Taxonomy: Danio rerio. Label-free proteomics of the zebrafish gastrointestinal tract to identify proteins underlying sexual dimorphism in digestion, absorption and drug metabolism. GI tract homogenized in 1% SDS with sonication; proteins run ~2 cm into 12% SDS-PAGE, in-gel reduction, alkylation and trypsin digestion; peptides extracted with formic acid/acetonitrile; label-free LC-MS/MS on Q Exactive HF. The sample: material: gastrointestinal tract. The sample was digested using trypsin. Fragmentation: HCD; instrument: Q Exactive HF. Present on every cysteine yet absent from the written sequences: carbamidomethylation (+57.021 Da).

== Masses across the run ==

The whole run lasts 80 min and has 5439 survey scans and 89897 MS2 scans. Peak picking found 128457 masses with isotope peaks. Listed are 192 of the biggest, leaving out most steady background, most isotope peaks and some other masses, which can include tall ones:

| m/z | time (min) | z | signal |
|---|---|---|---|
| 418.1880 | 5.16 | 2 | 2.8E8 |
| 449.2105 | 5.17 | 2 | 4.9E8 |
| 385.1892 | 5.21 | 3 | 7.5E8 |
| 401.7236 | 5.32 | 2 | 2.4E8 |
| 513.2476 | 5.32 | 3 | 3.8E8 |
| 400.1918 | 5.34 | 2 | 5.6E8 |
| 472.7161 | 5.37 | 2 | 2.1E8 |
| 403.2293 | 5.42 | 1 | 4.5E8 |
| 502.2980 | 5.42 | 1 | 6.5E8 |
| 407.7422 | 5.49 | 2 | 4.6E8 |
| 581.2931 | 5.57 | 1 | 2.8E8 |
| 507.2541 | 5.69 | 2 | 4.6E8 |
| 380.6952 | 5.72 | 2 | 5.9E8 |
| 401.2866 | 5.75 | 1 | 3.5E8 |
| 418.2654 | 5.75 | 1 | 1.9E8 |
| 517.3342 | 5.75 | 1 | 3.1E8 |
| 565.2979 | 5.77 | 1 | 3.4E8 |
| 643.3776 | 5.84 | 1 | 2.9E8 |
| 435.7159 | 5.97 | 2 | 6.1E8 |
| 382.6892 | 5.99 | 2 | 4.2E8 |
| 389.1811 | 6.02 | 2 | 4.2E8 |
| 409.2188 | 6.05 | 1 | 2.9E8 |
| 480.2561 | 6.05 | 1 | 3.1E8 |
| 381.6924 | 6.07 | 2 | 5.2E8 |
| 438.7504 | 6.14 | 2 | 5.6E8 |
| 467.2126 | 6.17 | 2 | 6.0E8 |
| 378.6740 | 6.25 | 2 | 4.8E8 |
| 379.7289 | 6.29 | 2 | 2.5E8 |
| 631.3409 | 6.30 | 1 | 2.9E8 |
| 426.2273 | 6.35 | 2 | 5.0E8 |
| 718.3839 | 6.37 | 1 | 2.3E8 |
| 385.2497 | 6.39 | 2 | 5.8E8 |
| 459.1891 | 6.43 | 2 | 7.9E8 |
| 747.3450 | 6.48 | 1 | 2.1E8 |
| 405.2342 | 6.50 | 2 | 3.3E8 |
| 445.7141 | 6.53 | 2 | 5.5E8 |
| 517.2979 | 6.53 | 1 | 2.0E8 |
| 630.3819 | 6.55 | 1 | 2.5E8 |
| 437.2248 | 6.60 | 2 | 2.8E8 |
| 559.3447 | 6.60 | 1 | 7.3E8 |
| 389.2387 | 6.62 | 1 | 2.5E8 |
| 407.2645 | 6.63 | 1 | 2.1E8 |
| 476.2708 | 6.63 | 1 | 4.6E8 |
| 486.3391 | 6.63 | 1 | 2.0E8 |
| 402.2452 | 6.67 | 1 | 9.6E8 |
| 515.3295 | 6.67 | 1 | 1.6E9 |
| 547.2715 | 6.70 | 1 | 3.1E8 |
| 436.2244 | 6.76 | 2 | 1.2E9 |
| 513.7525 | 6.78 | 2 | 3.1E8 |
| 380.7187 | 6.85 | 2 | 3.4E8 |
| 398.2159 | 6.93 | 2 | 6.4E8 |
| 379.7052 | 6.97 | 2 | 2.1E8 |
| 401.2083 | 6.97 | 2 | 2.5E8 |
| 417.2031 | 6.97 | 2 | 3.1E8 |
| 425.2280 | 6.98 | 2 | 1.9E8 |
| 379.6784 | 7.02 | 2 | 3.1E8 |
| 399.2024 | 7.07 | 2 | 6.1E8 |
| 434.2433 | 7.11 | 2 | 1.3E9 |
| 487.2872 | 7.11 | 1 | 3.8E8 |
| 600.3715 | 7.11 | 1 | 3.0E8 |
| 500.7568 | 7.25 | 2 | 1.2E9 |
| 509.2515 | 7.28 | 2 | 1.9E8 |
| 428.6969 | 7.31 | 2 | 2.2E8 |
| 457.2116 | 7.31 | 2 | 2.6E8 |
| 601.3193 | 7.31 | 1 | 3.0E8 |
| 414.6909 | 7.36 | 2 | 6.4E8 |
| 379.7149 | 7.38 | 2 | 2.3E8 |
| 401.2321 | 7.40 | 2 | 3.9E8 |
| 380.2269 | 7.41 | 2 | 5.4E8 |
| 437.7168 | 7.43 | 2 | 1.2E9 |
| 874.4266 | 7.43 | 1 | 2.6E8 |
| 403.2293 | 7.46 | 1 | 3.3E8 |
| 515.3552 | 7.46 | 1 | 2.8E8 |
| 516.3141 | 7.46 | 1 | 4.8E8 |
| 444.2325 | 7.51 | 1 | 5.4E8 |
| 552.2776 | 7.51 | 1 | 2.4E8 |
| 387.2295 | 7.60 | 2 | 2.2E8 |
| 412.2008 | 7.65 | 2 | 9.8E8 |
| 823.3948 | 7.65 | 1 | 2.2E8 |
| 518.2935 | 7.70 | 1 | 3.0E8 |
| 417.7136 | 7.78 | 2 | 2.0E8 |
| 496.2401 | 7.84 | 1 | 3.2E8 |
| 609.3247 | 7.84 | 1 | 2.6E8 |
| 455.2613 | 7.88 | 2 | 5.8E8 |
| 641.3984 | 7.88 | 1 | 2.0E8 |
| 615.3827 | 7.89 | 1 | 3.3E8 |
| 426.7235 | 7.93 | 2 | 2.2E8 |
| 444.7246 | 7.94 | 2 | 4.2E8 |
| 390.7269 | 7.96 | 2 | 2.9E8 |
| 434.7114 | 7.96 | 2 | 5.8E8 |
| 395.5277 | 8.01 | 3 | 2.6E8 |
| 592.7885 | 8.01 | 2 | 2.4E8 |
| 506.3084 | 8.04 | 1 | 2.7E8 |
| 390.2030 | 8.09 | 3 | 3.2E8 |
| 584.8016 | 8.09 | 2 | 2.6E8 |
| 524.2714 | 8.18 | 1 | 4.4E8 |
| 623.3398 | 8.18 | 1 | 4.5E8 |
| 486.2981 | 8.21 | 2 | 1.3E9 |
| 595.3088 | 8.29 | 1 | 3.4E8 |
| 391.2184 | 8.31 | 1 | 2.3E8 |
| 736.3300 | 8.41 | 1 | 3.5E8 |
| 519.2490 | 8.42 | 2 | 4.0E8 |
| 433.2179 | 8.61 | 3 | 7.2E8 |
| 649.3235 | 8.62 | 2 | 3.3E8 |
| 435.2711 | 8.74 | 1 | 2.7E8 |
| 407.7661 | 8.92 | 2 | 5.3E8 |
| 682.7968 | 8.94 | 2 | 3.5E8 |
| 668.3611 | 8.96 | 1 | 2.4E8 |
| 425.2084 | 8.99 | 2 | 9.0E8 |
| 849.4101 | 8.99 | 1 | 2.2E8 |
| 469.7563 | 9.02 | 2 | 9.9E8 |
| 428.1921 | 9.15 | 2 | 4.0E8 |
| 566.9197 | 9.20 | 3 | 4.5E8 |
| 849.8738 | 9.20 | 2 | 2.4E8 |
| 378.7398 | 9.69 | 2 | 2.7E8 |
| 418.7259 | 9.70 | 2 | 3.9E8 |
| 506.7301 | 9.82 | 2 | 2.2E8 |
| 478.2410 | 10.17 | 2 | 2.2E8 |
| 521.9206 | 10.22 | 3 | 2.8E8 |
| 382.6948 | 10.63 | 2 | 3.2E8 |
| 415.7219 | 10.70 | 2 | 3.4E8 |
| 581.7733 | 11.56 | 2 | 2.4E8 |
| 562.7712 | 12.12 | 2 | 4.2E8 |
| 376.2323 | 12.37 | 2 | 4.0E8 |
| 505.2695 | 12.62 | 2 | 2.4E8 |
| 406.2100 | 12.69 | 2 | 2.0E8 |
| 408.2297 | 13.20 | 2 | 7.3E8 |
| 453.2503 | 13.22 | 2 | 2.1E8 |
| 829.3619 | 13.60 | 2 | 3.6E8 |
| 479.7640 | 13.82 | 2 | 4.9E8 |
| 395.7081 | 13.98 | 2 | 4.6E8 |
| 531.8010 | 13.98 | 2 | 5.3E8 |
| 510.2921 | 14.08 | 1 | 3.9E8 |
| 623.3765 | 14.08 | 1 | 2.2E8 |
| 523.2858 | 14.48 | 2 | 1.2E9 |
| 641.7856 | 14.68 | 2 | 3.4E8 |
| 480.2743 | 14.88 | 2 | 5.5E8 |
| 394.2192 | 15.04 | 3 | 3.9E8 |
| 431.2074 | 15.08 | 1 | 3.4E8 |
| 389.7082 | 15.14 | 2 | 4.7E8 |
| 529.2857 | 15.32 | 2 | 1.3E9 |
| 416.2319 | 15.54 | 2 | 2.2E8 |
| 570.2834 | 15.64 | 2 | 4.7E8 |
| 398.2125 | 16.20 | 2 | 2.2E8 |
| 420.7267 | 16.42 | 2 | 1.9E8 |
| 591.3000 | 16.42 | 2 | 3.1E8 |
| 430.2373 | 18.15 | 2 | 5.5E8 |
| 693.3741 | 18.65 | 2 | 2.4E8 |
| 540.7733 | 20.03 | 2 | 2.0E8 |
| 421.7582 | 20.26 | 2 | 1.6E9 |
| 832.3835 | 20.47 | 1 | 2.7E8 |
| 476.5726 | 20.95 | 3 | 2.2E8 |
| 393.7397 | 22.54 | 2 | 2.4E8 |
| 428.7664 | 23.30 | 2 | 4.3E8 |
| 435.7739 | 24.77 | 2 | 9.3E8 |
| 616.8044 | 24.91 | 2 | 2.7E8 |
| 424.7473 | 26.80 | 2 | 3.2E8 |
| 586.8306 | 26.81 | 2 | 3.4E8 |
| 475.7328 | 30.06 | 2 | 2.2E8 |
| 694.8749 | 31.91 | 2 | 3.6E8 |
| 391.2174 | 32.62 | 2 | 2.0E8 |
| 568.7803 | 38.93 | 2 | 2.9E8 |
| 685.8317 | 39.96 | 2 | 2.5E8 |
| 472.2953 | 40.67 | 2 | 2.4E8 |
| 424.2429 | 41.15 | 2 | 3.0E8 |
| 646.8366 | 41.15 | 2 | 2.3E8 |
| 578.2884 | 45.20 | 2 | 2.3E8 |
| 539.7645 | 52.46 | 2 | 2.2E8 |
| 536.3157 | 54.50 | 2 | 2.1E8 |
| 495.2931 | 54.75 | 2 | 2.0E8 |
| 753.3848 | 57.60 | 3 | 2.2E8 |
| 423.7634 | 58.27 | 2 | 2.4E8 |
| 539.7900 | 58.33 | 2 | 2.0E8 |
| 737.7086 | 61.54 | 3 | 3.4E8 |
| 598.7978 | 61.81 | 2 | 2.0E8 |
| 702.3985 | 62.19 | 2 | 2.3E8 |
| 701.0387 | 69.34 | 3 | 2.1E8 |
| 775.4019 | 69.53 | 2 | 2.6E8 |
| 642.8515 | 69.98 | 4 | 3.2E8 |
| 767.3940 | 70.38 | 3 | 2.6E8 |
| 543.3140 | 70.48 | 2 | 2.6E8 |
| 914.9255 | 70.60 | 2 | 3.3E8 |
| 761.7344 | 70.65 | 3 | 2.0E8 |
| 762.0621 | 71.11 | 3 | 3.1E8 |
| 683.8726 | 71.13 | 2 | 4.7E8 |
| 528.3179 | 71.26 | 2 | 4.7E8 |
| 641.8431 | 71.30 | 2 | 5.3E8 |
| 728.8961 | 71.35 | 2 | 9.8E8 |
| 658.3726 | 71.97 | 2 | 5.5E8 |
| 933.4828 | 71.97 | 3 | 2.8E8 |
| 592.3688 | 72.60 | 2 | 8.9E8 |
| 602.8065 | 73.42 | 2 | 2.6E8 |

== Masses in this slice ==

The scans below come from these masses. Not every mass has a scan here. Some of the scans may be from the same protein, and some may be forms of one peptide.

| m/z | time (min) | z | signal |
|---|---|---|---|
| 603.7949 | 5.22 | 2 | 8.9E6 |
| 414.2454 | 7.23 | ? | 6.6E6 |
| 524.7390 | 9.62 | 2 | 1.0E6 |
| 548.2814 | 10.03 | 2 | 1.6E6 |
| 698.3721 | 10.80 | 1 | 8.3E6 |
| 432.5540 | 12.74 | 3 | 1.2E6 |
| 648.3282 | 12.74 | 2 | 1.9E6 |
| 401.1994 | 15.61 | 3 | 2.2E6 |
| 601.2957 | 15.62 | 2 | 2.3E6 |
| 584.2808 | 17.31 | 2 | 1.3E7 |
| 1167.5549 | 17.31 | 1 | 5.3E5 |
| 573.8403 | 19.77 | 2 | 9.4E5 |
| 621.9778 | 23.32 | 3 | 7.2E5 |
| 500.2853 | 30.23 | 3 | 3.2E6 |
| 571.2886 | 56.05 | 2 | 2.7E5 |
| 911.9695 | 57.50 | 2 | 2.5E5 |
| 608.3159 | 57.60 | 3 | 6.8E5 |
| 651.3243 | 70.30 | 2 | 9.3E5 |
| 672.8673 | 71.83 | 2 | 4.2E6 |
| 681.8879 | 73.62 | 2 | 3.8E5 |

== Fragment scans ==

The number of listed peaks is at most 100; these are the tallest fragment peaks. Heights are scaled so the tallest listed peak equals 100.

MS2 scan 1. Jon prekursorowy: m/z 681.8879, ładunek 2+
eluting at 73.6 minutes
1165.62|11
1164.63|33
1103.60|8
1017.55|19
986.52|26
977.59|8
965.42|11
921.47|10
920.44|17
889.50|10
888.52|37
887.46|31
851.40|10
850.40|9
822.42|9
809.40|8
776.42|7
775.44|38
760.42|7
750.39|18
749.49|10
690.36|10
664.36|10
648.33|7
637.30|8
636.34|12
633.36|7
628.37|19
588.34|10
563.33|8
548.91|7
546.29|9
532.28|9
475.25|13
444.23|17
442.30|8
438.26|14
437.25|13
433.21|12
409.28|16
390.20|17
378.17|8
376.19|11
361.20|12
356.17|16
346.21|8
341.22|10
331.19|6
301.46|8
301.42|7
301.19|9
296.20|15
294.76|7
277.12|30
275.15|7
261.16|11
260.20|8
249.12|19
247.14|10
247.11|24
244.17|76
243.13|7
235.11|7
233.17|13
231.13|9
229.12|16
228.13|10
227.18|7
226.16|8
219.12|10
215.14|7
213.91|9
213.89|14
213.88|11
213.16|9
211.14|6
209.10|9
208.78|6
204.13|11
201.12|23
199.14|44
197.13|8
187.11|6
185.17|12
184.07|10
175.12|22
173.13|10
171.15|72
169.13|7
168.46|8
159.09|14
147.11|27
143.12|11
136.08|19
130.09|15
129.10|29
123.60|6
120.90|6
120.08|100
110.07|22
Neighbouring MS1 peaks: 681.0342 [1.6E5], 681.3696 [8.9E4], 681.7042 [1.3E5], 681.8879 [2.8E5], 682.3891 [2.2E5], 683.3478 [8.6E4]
Fragment matches: y1 = 147.11, y2 = 244.17, y4 = 442.30, y6 = 628.37, y7 = 775.44, y8 = 888.52, y10 = 1164.63, b2 = 199.14, b3 = 346.21, b4 = 475.25, b5 = 588.34, b8 = 921.47, y1-H2O = 129.10, y1-NH3 = 130.09, y2-H2O = 226.16, a2 = 171.15, int(VVP) = 296.20, int(VFE) = 376.19, int(FEL) = 390.20, imm(F) = 120.08
Proposed peptide: VVFELFADVVPK
Assignment confidence: 0.99
Next best: none
Source protein: Peptidyl-prolyl cis-trans isomerase D (ppid, Q6IQL7)
Probable second peptide in the scan: LPVVIGGLLDVDCSEDVIK/3 at m/z 681.04, with b2 = 211.14, y2 = 260.20, b4 = 409.28, y6 = 690.36, b8 = 749.49, y7 = 850.40, y8 = 965.42

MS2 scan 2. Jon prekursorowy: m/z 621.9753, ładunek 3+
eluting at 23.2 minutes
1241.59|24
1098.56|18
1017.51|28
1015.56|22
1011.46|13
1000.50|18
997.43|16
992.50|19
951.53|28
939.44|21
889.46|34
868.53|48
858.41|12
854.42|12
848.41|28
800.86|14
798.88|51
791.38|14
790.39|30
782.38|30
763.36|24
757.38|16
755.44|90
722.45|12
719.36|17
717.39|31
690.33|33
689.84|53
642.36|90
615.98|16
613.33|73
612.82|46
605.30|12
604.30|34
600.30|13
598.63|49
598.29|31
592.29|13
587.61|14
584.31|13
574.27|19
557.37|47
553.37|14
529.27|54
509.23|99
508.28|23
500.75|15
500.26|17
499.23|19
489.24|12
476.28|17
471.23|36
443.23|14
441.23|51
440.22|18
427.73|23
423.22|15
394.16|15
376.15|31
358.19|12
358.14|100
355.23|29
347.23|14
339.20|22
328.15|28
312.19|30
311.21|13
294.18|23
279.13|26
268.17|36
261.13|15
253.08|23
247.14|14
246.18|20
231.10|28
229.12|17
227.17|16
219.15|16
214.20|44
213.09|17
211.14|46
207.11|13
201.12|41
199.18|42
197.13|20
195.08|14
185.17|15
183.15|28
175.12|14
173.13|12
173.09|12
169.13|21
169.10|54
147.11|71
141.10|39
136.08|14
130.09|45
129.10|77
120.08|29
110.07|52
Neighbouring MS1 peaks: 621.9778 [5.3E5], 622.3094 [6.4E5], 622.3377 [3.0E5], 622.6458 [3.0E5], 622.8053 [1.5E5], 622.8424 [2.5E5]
Fragment matches: y1 = 147.11, y2 = 246.18, y3 = 347.23, y5 = 557.37, y6 = 717.39, y7²⁺ = 427.73, y12 = 1241.59, y13²⁺ = 689.84, y14²⁺ = 763.36, y15²⁺ = 798.88, y16²⁺ = 848.41, b2 = 169.10, b3 = 268.17, b4 = 339.20, b10 = 939.44, b12²⁺ = 574.27, y1-H2O = 129.10, y1-NH3 = 130.09, b8-H2O = 719.36, b16-H2O²⁺ = 800.86, a2 = 141.10, a4 = 311.21, prec-H2O³⁺ = 615.98, int(PLT-H2O) = 294.18, int(PLT) = 312.19, imm(H) = 110.07, imm(F) = 120.08
Proposed peptide: APVAFHGGSDAHCPLTVK
Assignment confidence: 0.99
Next best: none
Source protein: Transthyretin (ttr, B8JLL8)

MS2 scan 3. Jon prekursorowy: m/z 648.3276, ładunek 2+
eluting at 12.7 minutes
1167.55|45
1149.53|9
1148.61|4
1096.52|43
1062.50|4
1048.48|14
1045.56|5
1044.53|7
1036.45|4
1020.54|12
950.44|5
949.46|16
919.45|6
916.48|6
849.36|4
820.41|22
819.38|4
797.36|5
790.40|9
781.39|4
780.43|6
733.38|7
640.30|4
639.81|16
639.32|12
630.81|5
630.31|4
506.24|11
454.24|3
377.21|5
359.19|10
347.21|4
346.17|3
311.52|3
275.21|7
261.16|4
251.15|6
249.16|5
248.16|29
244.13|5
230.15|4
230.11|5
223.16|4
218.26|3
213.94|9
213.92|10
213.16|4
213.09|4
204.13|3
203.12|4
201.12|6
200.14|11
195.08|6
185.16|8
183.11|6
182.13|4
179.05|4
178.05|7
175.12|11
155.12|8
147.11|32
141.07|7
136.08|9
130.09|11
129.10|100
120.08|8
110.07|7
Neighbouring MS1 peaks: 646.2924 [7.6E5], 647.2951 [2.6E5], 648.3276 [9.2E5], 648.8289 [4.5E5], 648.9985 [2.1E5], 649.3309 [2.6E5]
Fragment matches: y1 = 147.11, y2 = 248.16, y3 = 377.21, y4 = 506.24, y6 = 733.38, y7 = 820.41, y8 = 949.46, y9 = 1096.52, y10 = 1167.55, b2 = 200.14, b3 = 347.21, b7 = 790.40, b8 = 919.45, b9 = 1048.48, b10 = 1149.53, y1-H2O = 129.10, y1-NH3 = 130.09, y2-H2O = 230.15, y3-H2O = 359.19, b2-H2O = 182.13, b2-NH3 = 183.11, prec-H2O²⁺ = 639.32, prec-NH3²⁺ = 639.81, imm(F) = 120.08
Proposed peptide: KAFESNIEETK
Assignment confidence: 0.99
Next best: none
Source protein: Apolipoprotein A-Ia (apoa1a, O42363)

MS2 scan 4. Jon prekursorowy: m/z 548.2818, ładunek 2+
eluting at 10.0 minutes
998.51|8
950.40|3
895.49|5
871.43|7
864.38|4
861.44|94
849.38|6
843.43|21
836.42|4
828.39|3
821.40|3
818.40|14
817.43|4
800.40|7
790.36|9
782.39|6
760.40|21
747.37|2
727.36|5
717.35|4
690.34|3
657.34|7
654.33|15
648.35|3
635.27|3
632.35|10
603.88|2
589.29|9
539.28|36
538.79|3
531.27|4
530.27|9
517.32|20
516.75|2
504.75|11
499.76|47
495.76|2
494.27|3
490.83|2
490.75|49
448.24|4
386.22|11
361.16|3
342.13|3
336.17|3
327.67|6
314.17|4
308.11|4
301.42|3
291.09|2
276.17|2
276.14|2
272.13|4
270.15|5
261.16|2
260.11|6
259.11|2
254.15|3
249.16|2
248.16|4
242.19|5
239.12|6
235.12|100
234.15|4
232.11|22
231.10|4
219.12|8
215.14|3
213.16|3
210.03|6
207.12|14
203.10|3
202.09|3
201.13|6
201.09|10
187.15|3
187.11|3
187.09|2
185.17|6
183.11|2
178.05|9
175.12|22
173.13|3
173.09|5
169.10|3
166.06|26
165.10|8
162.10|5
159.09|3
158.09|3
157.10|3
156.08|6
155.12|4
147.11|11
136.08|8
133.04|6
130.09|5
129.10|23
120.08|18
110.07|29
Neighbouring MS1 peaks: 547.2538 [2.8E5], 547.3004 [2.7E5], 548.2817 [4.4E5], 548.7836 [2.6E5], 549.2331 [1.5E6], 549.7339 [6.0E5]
Fragment matches: y1 = 175.12, y2 = 276.17, y4 = 517.32, y5 = 632.35, y6 = 760.40, y7 = 861.44, y8 = 998.51, y8²⁺ = 499.76, b2 = 235.12, b3 = 336.17, y1-NH3 = 158.09, y3-H2O = 386.22, y7-H2O = 843.43, y8-H2O²⁺ = 490.75, a2 = 207.12, prec-H2O²⁺ = 539.28, int(HT) = 239.12, imm(H) = 110.07
Proposed peptide: PHTQDLQTR
Assignment confidence: 0.99
Next best: none
Source protein: Apolipoprotein A-Ia (apoa1a, O42363)

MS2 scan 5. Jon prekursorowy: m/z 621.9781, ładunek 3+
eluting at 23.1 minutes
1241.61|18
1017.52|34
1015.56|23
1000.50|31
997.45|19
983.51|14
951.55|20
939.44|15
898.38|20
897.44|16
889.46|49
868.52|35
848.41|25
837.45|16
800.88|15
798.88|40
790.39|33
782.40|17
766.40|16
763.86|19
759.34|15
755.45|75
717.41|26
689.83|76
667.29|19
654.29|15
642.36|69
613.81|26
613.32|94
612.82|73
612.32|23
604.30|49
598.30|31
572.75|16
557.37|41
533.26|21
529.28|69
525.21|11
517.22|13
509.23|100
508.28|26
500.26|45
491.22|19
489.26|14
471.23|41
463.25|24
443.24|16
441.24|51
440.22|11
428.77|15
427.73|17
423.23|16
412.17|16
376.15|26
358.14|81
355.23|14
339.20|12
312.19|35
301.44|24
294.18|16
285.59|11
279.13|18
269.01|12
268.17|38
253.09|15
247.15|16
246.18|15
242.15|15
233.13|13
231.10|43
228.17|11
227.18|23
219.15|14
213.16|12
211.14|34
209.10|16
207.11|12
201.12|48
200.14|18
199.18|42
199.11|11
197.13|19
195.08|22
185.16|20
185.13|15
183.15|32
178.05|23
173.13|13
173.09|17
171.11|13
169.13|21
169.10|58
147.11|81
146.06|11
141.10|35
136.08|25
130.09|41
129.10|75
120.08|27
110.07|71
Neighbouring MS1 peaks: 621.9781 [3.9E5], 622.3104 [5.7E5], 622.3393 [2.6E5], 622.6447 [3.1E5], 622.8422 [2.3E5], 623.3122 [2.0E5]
The same precursor as scan 2 and at about the same time. Shared peaks include that scan's y2, y5, y6, y7²⁺, y12, y13²⁺, y15²⁺ and y16²⁺.
Fragment matches: y1 = 147.11, y2 = 246.18, y5 = 557.37, y6 = 717.41, y7²⁺ = 427.73, y8²⁺ = 463.25, y12 = 1241.61, y13²⁺ = 689.83, y15²⁺ = 798.88, y16²⁺ = 848.41, y17³⁺ = 598.30, b2 = 169.10, b3 = 268.17, b4 = 339.20, b10 = 939.44, b13²⁺ = 654.29, b15²⁺ = 759.34, y1-H2O = 129.10, y1-NH3 = 130.09, b16-H2O²⁺ = 800.88, a2 = 141.10, int(PLT-H2O) = 294.18, int(PLT) = 312.19, imm(H) = 110.07, imm(F) = 120.08
Proposed peptide: APVAFHGGSDAHCPLTVK
Assignment confidence: 0.99
Next best: none
Source protein: Transthyretin (ttr, B8JLL8)

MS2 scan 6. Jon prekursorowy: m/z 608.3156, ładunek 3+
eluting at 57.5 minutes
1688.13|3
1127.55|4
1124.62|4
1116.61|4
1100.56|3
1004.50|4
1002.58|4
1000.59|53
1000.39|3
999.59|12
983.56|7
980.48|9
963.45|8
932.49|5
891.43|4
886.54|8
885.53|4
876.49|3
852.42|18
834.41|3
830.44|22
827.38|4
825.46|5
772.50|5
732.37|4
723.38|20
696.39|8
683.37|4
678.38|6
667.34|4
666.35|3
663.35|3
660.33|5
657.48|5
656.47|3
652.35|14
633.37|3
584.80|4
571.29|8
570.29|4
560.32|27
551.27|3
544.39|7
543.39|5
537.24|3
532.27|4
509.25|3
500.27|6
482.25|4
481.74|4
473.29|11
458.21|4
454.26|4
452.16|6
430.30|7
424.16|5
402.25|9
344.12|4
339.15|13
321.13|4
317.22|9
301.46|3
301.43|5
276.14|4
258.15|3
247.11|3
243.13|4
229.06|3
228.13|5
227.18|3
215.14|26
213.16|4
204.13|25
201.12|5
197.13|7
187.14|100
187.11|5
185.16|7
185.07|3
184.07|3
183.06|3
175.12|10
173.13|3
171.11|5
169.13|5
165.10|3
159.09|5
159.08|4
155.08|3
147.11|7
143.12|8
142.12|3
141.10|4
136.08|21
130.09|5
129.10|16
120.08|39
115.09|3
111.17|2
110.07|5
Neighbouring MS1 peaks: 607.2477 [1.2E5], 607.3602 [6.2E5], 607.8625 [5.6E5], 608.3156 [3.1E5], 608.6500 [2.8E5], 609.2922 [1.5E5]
Fragment matches: y1 = 175.12, y3 = 402.25, y4 = 473.29, y5 = 560.32, y6 = 723.38, y7 = 852.42, y8 = 980.48, y9 = 1127.55, b2 = 258.15, b4 = 500.27, b6 = 696.39, b9 = 1100.56, y7-H2O = 834.41, y8-NH3 = 963.45, y8-H2O²⁺ = 481.74, b6-H2O = 678.38, b7-H2O = 825.46, imm(F) = 120.08, imm(Y) = 136.08
Proposed peptide: EKLEPVFQEYSALNR
Assignment confidence: 0.99
Next best: none
Source protein: Apolipoprotein A-Ia (apoa1a, O42363)

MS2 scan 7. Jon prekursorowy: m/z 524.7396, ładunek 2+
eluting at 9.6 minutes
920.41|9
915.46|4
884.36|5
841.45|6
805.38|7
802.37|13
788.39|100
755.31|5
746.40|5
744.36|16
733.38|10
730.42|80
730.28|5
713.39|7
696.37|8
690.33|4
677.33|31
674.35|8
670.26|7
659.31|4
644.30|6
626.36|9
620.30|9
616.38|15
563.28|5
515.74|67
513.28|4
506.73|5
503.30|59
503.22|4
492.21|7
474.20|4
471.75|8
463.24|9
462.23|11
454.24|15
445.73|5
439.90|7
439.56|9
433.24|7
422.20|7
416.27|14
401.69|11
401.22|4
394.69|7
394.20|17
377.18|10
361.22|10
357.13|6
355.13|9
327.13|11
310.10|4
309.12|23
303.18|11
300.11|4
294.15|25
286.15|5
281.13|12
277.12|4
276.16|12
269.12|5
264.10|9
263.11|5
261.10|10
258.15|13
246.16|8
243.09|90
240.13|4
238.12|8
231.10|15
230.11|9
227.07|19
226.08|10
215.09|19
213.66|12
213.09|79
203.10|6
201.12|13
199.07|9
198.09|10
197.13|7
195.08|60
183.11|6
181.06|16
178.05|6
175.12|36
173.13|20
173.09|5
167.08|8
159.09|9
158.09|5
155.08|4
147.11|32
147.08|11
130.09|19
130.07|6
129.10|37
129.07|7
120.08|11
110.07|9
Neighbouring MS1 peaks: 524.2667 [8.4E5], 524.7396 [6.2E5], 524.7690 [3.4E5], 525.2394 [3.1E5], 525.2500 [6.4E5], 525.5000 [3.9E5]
Fragment matches: y1 = 147.11, y2 = 276.16, y3 = 462.23, y4 = 563.28, y5 = 620.30, y6 = 677.33, y7 = 805.38, y8 = 920.41, y1-H2O = 129.10, y1-NH3 = 130.09, y2-H2O = 258.15, y6-H2O = 659.31, b2-H2O = 226.08, b2-NH3 = 227.07, b3-NH3 = 355.13, b7-H2O = 755.31, b8-H2O = 884.36, prec-H2O²⁺ = 515.74, imm(W) = 159.09
Proposed peptide: QDQGGTWEK
Assignment confidence: 0.99
Next best: none
Source protein: Transthyretin (ttr, B8JLL8)

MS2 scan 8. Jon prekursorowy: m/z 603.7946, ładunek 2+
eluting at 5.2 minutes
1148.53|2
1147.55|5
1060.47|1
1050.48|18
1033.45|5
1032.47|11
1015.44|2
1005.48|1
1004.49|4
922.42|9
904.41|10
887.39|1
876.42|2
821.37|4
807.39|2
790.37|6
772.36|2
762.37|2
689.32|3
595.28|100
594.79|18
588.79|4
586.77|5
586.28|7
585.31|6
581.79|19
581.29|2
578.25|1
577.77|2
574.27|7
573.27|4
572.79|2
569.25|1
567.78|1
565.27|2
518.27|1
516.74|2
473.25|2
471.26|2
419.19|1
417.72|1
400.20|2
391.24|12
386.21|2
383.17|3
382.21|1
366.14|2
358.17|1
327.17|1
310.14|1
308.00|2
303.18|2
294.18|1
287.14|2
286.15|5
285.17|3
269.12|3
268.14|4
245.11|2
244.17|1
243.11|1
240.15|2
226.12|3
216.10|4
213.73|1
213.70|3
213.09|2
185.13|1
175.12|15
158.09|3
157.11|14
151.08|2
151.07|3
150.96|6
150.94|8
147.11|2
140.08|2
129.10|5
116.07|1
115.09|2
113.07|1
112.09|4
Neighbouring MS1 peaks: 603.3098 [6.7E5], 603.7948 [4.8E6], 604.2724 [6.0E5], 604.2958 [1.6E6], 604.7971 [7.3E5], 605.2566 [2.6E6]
Fragment matches: y1 = 175.12, y2 = 303.18, y4 = 518.27, y7 = 821.37, y8 = 922.42, y9 = 1050.48, b2 = 285.17, b3 = 386.21, b4 = 473.25, b6 = 689.32, b7 = 790.37, b8 = 904.41, b9 = 1032.47, b9²⁺ = 516.74, y1-H2O = 157.11, y1-NH3 = 158.09, y2-NH3 = 286.15, y3-NH3 = 400.20, y9-NH3 = 1033.45, b2-NH3 = 268.14, b7-H2O = 772.36, b8-NH3 = 887.39, b9-NH3 = 1015.44, a7 = 762.37, a8 = 876.42, prec-H2O²⁺ = 594.79, prec-NH3²⁺ = 595.28, int(TN) = 216.10, int(NQ) = 243.11, imm(R-NH3) = 112.09
Proposed peptide: RQTSESTNQR
Assignment confidence: 0.99
Next best: none
Source protein: Tmed9 protein (tmed9, Q561X2)

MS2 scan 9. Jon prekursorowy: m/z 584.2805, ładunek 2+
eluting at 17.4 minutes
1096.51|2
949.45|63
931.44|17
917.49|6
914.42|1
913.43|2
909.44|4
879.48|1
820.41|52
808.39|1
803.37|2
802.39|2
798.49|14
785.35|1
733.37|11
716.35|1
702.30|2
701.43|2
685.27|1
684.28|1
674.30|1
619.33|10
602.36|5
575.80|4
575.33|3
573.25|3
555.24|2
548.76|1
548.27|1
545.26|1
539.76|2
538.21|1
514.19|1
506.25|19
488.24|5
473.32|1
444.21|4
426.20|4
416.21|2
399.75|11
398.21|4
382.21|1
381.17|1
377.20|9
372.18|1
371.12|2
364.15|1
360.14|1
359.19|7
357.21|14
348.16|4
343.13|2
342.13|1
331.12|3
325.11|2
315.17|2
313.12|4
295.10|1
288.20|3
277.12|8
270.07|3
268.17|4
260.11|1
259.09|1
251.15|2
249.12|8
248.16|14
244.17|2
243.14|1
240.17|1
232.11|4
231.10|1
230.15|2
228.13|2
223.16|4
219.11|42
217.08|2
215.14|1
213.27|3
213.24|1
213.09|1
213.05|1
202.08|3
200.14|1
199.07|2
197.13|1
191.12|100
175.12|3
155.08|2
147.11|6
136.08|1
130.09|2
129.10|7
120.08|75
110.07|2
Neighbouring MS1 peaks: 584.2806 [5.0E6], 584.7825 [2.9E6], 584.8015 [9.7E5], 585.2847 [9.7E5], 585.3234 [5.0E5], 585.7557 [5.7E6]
Against scan 3, the neutral mass is about 128.09 Da lighter. Shared peaks include that scan's y1, y2, y3, y4, y6, y7 and y8. Shifted by that mass: scan 3's b3 to 219.11 (b2 here).
Fragment matches: y1 = 147.11, y2 = 248.16, y3 = 377.20, y4 = 506.25, y5 = 619.33, y6 = 733.37, y7 = 820.41, y8 = 949.45, y9²⁺ = 548.76, b2 = 219.11, b3 = 348.16, y1-H2O = 129.10, y1-NH3 = 130.09, y2-H2O = 230.15, y3-H2O = 359.19, y4-H2O = 488.24, y6-NH3 = 716.35, y7-H2O = 802.39, y7-NH3 = 803.37, y8-H2O = 931.44, y9-H2O²⁺ = 539.76, a2 = 191.12, int(ES-H2O) = 199.07, int(NI-CO) = 200.14, int(SN) = 202.08, int(ET-H2O) = 213.09, int(IE-CO) = 215.14, int(ES) = 217.08, int(NI) = 228.13, int(ET) = 231.10, int(IE) = 243.14, int(FE-CO) = 249.12, int(EE) = 259.09, int(FE) = 277.12, int(ESN-H2O) = 313.12, int(SNI) = 315.17, int(ESN) = 331.12, int(EET-H2O) = 342.13, int(EET) = 360.14, int(FES) = 364.15, int(IEE) = 372.18, int(ESNI) = 444.21, imm(F) = 120.08
Proposed peptide: AFESNIEETK
Assignment confidence: 0.99
Next best: none
Source protein: Apolipoprotein A-Ia (apoa1a, O42363)

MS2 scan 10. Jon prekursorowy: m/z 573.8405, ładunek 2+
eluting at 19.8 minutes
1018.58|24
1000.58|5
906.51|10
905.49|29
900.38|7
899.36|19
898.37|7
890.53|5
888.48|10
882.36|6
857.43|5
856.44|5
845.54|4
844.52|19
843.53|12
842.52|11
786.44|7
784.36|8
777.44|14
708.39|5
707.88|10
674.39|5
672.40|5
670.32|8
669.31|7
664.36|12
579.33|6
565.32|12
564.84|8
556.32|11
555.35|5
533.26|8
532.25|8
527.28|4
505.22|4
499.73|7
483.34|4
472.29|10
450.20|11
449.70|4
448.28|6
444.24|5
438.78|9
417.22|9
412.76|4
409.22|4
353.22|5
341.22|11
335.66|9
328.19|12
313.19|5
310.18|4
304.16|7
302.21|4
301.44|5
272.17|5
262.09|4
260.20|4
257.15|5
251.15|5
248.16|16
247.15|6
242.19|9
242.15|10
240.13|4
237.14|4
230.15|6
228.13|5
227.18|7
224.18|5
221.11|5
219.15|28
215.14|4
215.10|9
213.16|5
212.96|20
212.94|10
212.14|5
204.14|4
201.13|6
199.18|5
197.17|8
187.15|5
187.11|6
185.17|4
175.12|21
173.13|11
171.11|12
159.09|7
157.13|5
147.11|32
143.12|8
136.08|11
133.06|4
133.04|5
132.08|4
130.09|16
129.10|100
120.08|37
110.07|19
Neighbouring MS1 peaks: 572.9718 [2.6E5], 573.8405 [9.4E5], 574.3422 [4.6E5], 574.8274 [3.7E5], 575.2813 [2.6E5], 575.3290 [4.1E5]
Fragment matches: y1 = 147.11, y2 = 248.16, y4 = 448.28, y6 = 664.36, y7 = 777.44, y8 = 905.49, y9 = 1018.58, b2 = 242.19, b4 = 483.34, b7 = 786.44, b9 = 1000.58, y1-H2O = 129.10, y1-NH3 = 130.09, y2-H2O = 230.15, y8-NH3 = 888.48, y8-H2O²⁺ = 444.24, b2-H2O = 224.18, b3-NH3 = 353.22, prec-H2O²⁺ = 564.84, prec-NH3²⁺ = 565.32
Proposed peptide: KLQLSESLTK
Assignment confidence: 0.99
Next best: none
Source protein: Apolipoprotein A-Ia (apoa1a, O42363)

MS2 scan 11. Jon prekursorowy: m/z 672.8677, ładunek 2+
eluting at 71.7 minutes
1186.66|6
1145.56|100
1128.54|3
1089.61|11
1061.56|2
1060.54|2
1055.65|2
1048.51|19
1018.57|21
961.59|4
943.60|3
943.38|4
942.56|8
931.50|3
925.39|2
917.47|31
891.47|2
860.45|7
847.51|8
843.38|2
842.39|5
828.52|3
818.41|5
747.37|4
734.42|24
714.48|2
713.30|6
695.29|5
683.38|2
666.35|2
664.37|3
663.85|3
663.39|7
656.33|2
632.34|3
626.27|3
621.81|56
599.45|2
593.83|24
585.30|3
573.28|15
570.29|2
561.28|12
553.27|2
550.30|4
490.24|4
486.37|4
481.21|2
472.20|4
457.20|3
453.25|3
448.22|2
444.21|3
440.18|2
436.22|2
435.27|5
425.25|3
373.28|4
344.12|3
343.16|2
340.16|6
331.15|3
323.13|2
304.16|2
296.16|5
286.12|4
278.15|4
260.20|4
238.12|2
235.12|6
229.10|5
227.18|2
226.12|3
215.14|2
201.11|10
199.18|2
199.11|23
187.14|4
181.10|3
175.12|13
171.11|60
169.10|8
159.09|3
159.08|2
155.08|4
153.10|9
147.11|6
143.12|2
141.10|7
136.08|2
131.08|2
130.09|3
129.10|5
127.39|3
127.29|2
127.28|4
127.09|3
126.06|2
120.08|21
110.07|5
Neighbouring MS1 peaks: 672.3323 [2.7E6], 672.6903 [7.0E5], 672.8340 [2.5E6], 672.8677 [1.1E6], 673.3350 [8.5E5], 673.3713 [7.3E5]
Fragment matches: y1 = 175.12, y3 = 435.27, y4 = 550.30, y5 = 663.39, y6 = 734.42, y7 = 847.51, y9 = 1018.57, y10 = 1089.61, y11 = 1186.66, y11²⁺ = 593.83, b2 = 159.08, b3-H2O = 238.12, b6-NH3 = 481.21, a2 = 131.08, int(PAG) = 226.12, int(PAGN) = 340.16, int(PAGNI) = 453.25, imm(F) = 120.08
Proposed peptide: GTPAGNIALDLFR
Assignment confidence: 0.99
Next best: none
Source protein: Transthyretin (ttr, B8JLL8)
Probable second peptide in the scan: HPNYNSFTINNDILLIK/3 at m/z 672.69, with y1 = 147.11, b2 = 235.12, y2 = 260.20, y3 = 373.28, y4 = 486.37, y5 = 599.45, b5 = 626.27, b6 = 713.30, y6 = 714.48, y7 = 828.52, y8 = 942.56, y9 = 1055.65

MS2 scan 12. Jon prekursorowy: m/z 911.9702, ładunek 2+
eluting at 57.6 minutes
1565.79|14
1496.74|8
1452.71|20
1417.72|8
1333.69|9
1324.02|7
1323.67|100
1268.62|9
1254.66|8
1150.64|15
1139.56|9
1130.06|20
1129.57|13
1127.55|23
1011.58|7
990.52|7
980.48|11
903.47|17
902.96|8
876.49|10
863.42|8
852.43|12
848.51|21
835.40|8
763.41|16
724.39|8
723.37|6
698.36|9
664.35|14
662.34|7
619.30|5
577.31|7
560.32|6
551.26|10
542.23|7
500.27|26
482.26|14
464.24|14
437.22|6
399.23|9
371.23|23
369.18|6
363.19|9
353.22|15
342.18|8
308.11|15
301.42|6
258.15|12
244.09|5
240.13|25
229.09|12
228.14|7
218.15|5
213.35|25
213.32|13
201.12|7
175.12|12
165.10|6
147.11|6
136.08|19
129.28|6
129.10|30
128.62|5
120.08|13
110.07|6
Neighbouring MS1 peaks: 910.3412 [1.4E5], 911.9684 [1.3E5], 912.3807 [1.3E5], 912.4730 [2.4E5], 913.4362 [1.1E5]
The same neutral mass as scan 6, in a different charge state and at about the same time. Shared peaks include scan 6's b2, b4, y1, y5, y6, y7, y8 and y9.
Fragment matches: y1 = 175.12, y5 = 560.32, y6 = 723.37, y7 = 852.43, y8 = 980.48, y9 = 1127.55, y11 = 1323.67, y11²⁺ = 662.34, y12 = 1452.71, y13 = 1565.79, b2 = 258.15, b3 = 371.23, b4 = 500.27, y7-NH3 = 835.40, b2-H2O = 240.13, b3-H2O = 353.22, b4-H2O = 482.26, prec-H2O²⁺ = 902.96, prec-NH3²⁺ = 903.47, int(LN) = 228.14, imm(F) = 120.08, imm(Y) = 136.08
Proposed peptide: EKLEPVFQEYSALNR
Assignment confidence: 0.99
Next best: none
Source protein: Apolipoprotein A-Ia (apoa1a, O42363)

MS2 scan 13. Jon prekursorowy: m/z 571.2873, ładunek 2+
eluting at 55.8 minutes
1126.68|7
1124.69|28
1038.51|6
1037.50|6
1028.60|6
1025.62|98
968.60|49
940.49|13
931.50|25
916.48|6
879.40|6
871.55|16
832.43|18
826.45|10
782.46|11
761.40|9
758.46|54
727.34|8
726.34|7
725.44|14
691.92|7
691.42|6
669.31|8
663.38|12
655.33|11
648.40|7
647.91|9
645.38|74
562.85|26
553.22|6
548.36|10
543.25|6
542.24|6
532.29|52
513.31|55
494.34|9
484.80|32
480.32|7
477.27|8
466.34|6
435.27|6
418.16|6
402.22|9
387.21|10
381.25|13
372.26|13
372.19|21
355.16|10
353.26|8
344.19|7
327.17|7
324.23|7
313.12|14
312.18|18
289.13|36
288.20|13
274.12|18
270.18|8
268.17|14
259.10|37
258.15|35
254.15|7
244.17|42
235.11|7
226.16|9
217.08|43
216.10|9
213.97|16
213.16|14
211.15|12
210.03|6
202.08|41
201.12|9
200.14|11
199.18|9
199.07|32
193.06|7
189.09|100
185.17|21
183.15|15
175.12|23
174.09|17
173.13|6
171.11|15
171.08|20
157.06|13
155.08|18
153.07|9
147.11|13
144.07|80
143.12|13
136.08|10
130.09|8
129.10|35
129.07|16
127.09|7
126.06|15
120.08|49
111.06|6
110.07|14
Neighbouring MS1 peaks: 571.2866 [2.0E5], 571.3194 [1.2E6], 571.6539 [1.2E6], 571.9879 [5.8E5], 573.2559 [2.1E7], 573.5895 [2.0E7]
Fragment matches: y1 = 175.12, y2 = 288.20, y3 = 435.27, y4 = 548.36, y5 = 663.38, y6 = 826.45, y7 = 940.49, b2 = 202.08, y5-H2O = 645.38, a2 = 174.09, imm(F) = 120.08, imm(Y) = 136.08
Proposed peptide: NSNYDIFLR
Assignment confidence: 0.99
Next best: none
Source protein: NLR family CARD domain-containing protein 3 (nlrc3l1, E7FBD8)
Probable second peptide in the scan: DTNSGLVGPLLICKPK/3 at m/z 571.32, with y1 = 147.11, b2 = 217.08, y2 = 244.17, y3 = 372.26, b4 = 418.16, y4 = 532.29, y6 = 758.46, y7 = 871.55, y8 = 968.60, y9 = 1025.62, y10 = 1124.69

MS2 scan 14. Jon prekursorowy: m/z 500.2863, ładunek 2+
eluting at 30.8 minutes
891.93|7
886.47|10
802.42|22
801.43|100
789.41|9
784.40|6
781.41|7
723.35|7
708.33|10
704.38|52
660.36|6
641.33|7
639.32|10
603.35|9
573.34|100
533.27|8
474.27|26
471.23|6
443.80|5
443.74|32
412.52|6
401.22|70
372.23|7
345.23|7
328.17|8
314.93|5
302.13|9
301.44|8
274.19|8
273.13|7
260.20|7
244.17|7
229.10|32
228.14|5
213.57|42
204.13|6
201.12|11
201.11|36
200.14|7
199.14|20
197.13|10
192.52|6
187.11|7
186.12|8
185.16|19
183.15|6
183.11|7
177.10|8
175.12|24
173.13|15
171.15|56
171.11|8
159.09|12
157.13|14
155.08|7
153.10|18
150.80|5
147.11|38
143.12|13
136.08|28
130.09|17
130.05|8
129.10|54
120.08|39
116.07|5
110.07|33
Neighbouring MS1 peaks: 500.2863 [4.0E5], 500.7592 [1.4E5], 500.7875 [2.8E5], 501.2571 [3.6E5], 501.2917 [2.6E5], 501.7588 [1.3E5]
Fragment matches: y1 = 175.12, y2 = 274.19, y3 = 345.23, y4 = 474.27, y5 = 573.34, y6 = 704.38, y7 = 801.43, y7²⁺ = 401.22, b2 = 199.14, y7-NH3 = 784.40, a2 = 171.15, int(VPM) = 328.17
Proposed peptide: VVPMVEAVR
Assignment confidence: 0.99
Next best: none
Source protein: Apolipoprotein A-Ia (apoa1a, O42363)

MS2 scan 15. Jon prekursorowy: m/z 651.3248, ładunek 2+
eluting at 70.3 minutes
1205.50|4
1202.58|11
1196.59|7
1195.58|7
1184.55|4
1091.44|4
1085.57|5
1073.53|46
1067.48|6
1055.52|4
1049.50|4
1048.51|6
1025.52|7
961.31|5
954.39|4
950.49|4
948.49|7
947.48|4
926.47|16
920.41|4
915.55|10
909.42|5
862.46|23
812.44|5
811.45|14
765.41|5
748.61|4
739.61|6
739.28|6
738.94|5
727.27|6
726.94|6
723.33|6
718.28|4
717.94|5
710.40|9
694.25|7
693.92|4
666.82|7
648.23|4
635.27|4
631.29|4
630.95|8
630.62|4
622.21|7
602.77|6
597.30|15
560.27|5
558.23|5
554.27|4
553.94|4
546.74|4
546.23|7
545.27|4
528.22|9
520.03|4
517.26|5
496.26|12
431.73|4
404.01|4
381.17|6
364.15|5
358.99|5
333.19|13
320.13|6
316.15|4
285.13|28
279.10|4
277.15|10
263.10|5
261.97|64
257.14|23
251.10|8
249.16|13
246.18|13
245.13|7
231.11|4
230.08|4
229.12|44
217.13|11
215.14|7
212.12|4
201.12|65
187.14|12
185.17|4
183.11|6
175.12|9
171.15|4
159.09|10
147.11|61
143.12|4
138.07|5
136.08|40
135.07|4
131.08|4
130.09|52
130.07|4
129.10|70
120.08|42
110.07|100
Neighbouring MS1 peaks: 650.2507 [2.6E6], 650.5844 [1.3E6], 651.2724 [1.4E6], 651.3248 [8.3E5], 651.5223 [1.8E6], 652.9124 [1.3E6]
Fragment matches: y1 = 147.11, y2 = 333.19, y3 = 496.26, y4 = 597.30, y5 = 710.40, y6 = 811.45, y7 = 926.47, y8 = 1073.53, y9 = 1202.58, b2 = 229.12, y1-H2O = 129.10, y1-NH3 = 130.09, y8-H2O = 1055.52, y9-H2O = 1184.55, a2 = 201.12, int(FDT) = 364.15, imm(F) = 120.08, imm(Y) = 136.08, imm(W) = 159.09
Proposed peptide: VEFDTLTYWK
Assignment confidence: 0.99
Next best: none
Source protein: Transthyretin (ttr, B8JLL8)

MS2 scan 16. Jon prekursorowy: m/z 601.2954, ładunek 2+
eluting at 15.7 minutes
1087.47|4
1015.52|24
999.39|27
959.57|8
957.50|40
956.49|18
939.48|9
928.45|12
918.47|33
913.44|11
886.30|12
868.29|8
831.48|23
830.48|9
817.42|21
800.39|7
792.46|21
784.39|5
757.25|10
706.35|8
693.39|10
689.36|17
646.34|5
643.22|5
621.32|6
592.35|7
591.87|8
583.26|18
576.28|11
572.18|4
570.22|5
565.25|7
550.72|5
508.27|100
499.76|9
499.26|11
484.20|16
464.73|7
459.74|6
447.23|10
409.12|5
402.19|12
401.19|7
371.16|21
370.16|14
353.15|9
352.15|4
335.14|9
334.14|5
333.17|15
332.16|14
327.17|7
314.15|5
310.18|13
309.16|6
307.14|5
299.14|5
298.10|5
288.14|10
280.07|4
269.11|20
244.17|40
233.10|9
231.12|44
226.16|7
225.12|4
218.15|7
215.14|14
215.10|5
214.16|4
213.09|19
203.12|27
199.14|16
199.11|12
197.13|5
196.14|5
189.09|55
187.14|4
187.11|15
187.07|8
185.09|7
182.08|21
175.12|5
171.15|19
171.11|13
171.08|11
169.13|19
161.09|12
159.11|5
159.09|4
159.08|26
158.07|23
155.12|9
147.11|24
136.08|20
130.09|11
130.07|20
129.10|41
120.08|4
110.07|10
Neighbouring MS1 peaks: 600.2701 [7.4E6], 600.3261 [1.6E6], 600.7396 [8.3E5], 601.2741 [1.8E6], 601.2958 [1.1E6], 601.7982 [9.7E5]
Fragment matches: y1 = 147.11, y2 = 310.18, y3 = 447.23, y4 = 576.28, y5 = 689.36, y6 = 817.42, y7 = 918.47, y7²⁺ = 459.74, y8 = 1015.52, y8²⁺ = 508.27, b2 = 187.07, y1-H2O = 129.10, y1-NH3 = 130.09, y6-NH3 = 800.39, y8-H2O²⁺ = 499.26, y8-NH3²⁺ = 499.76, a2 = 159.08, int(PTQ-H2O) = 309.16, int(PTQ) = 327.17, int(PTQLEH) = 706.35, imm(H) = 110.07, imm(Y) = 136.08
Proposed peptide: DAPTQLEHYK
Assignment confidence: 0.99
Next best: none
Source protein: Apolipoprotein A-Ia (apoa1a, O42363)

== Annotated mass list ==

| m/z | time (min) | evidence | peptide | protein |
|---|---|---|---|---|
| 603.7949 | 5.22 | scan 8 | RQTSESTNQR | tmed9 |
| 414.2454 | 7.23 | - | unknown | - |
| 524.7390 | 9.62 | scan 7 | QDQGGTWEK | ttr |
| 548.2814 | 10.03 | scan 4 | PHTQDLQTR | apoa1a |
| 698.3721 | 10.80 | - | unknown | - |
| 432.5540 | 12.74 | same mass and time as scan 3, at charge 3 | KAFESNIEETK | apoa1a |
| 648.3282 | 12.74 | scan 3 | KAFESNIEETK | apoa1a |
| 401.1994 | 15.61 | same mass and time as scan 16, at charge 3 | DAPTQLEHYK | apoa1a |
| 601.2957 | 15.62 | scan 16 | DAPTQLEHYK | apoa1a |
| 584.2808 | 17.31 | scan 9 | AFESNIEETK | apoa1a |
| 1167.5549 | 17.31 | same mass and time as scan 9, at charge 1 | AFESNIEETK | apoa1a |
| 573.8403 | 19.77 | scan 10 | KLQLSESLTK | apoa1a |
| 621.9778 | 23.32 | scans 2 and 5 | APVAFHGGSDAHCPLTVK | ttr |
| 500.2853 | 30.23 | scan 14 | VVPMVEAVR | apoa1a |
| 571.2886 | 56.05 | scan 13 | NSNYDIFLR | nlrc3l1 |
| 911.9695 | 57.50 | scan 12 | EKLEPVFQEYSALNR | apoa1a |
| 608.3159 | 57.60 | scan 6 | EKLEPVFQEYSALNR | apoa1a |
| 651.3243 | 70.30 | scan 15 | VEFDTLTYWK | ttr |
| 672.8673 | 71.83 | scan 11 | GTPAGNIALDLFR | ttr |
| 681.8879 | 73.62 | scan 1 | VVFELFADVVPK | ppid |

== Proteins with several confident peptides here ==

- Scans 2, 5, 7, 11 and 15: 4 peptides of Transthyretin (ttr, B8JLL8). These scans cover residues 20-37, 44-65 and 93-102 of its 149 residues.
- Scans 3, 4, 6, 9, 10, 12, 14 and 16: 7 peptides of Apolipoprotein A-Ia (apoa1a, O42363). These scans cover residues 24-33, 63-72, 137-151, 170-180, 183-191 and 229-237 of its 262 residues.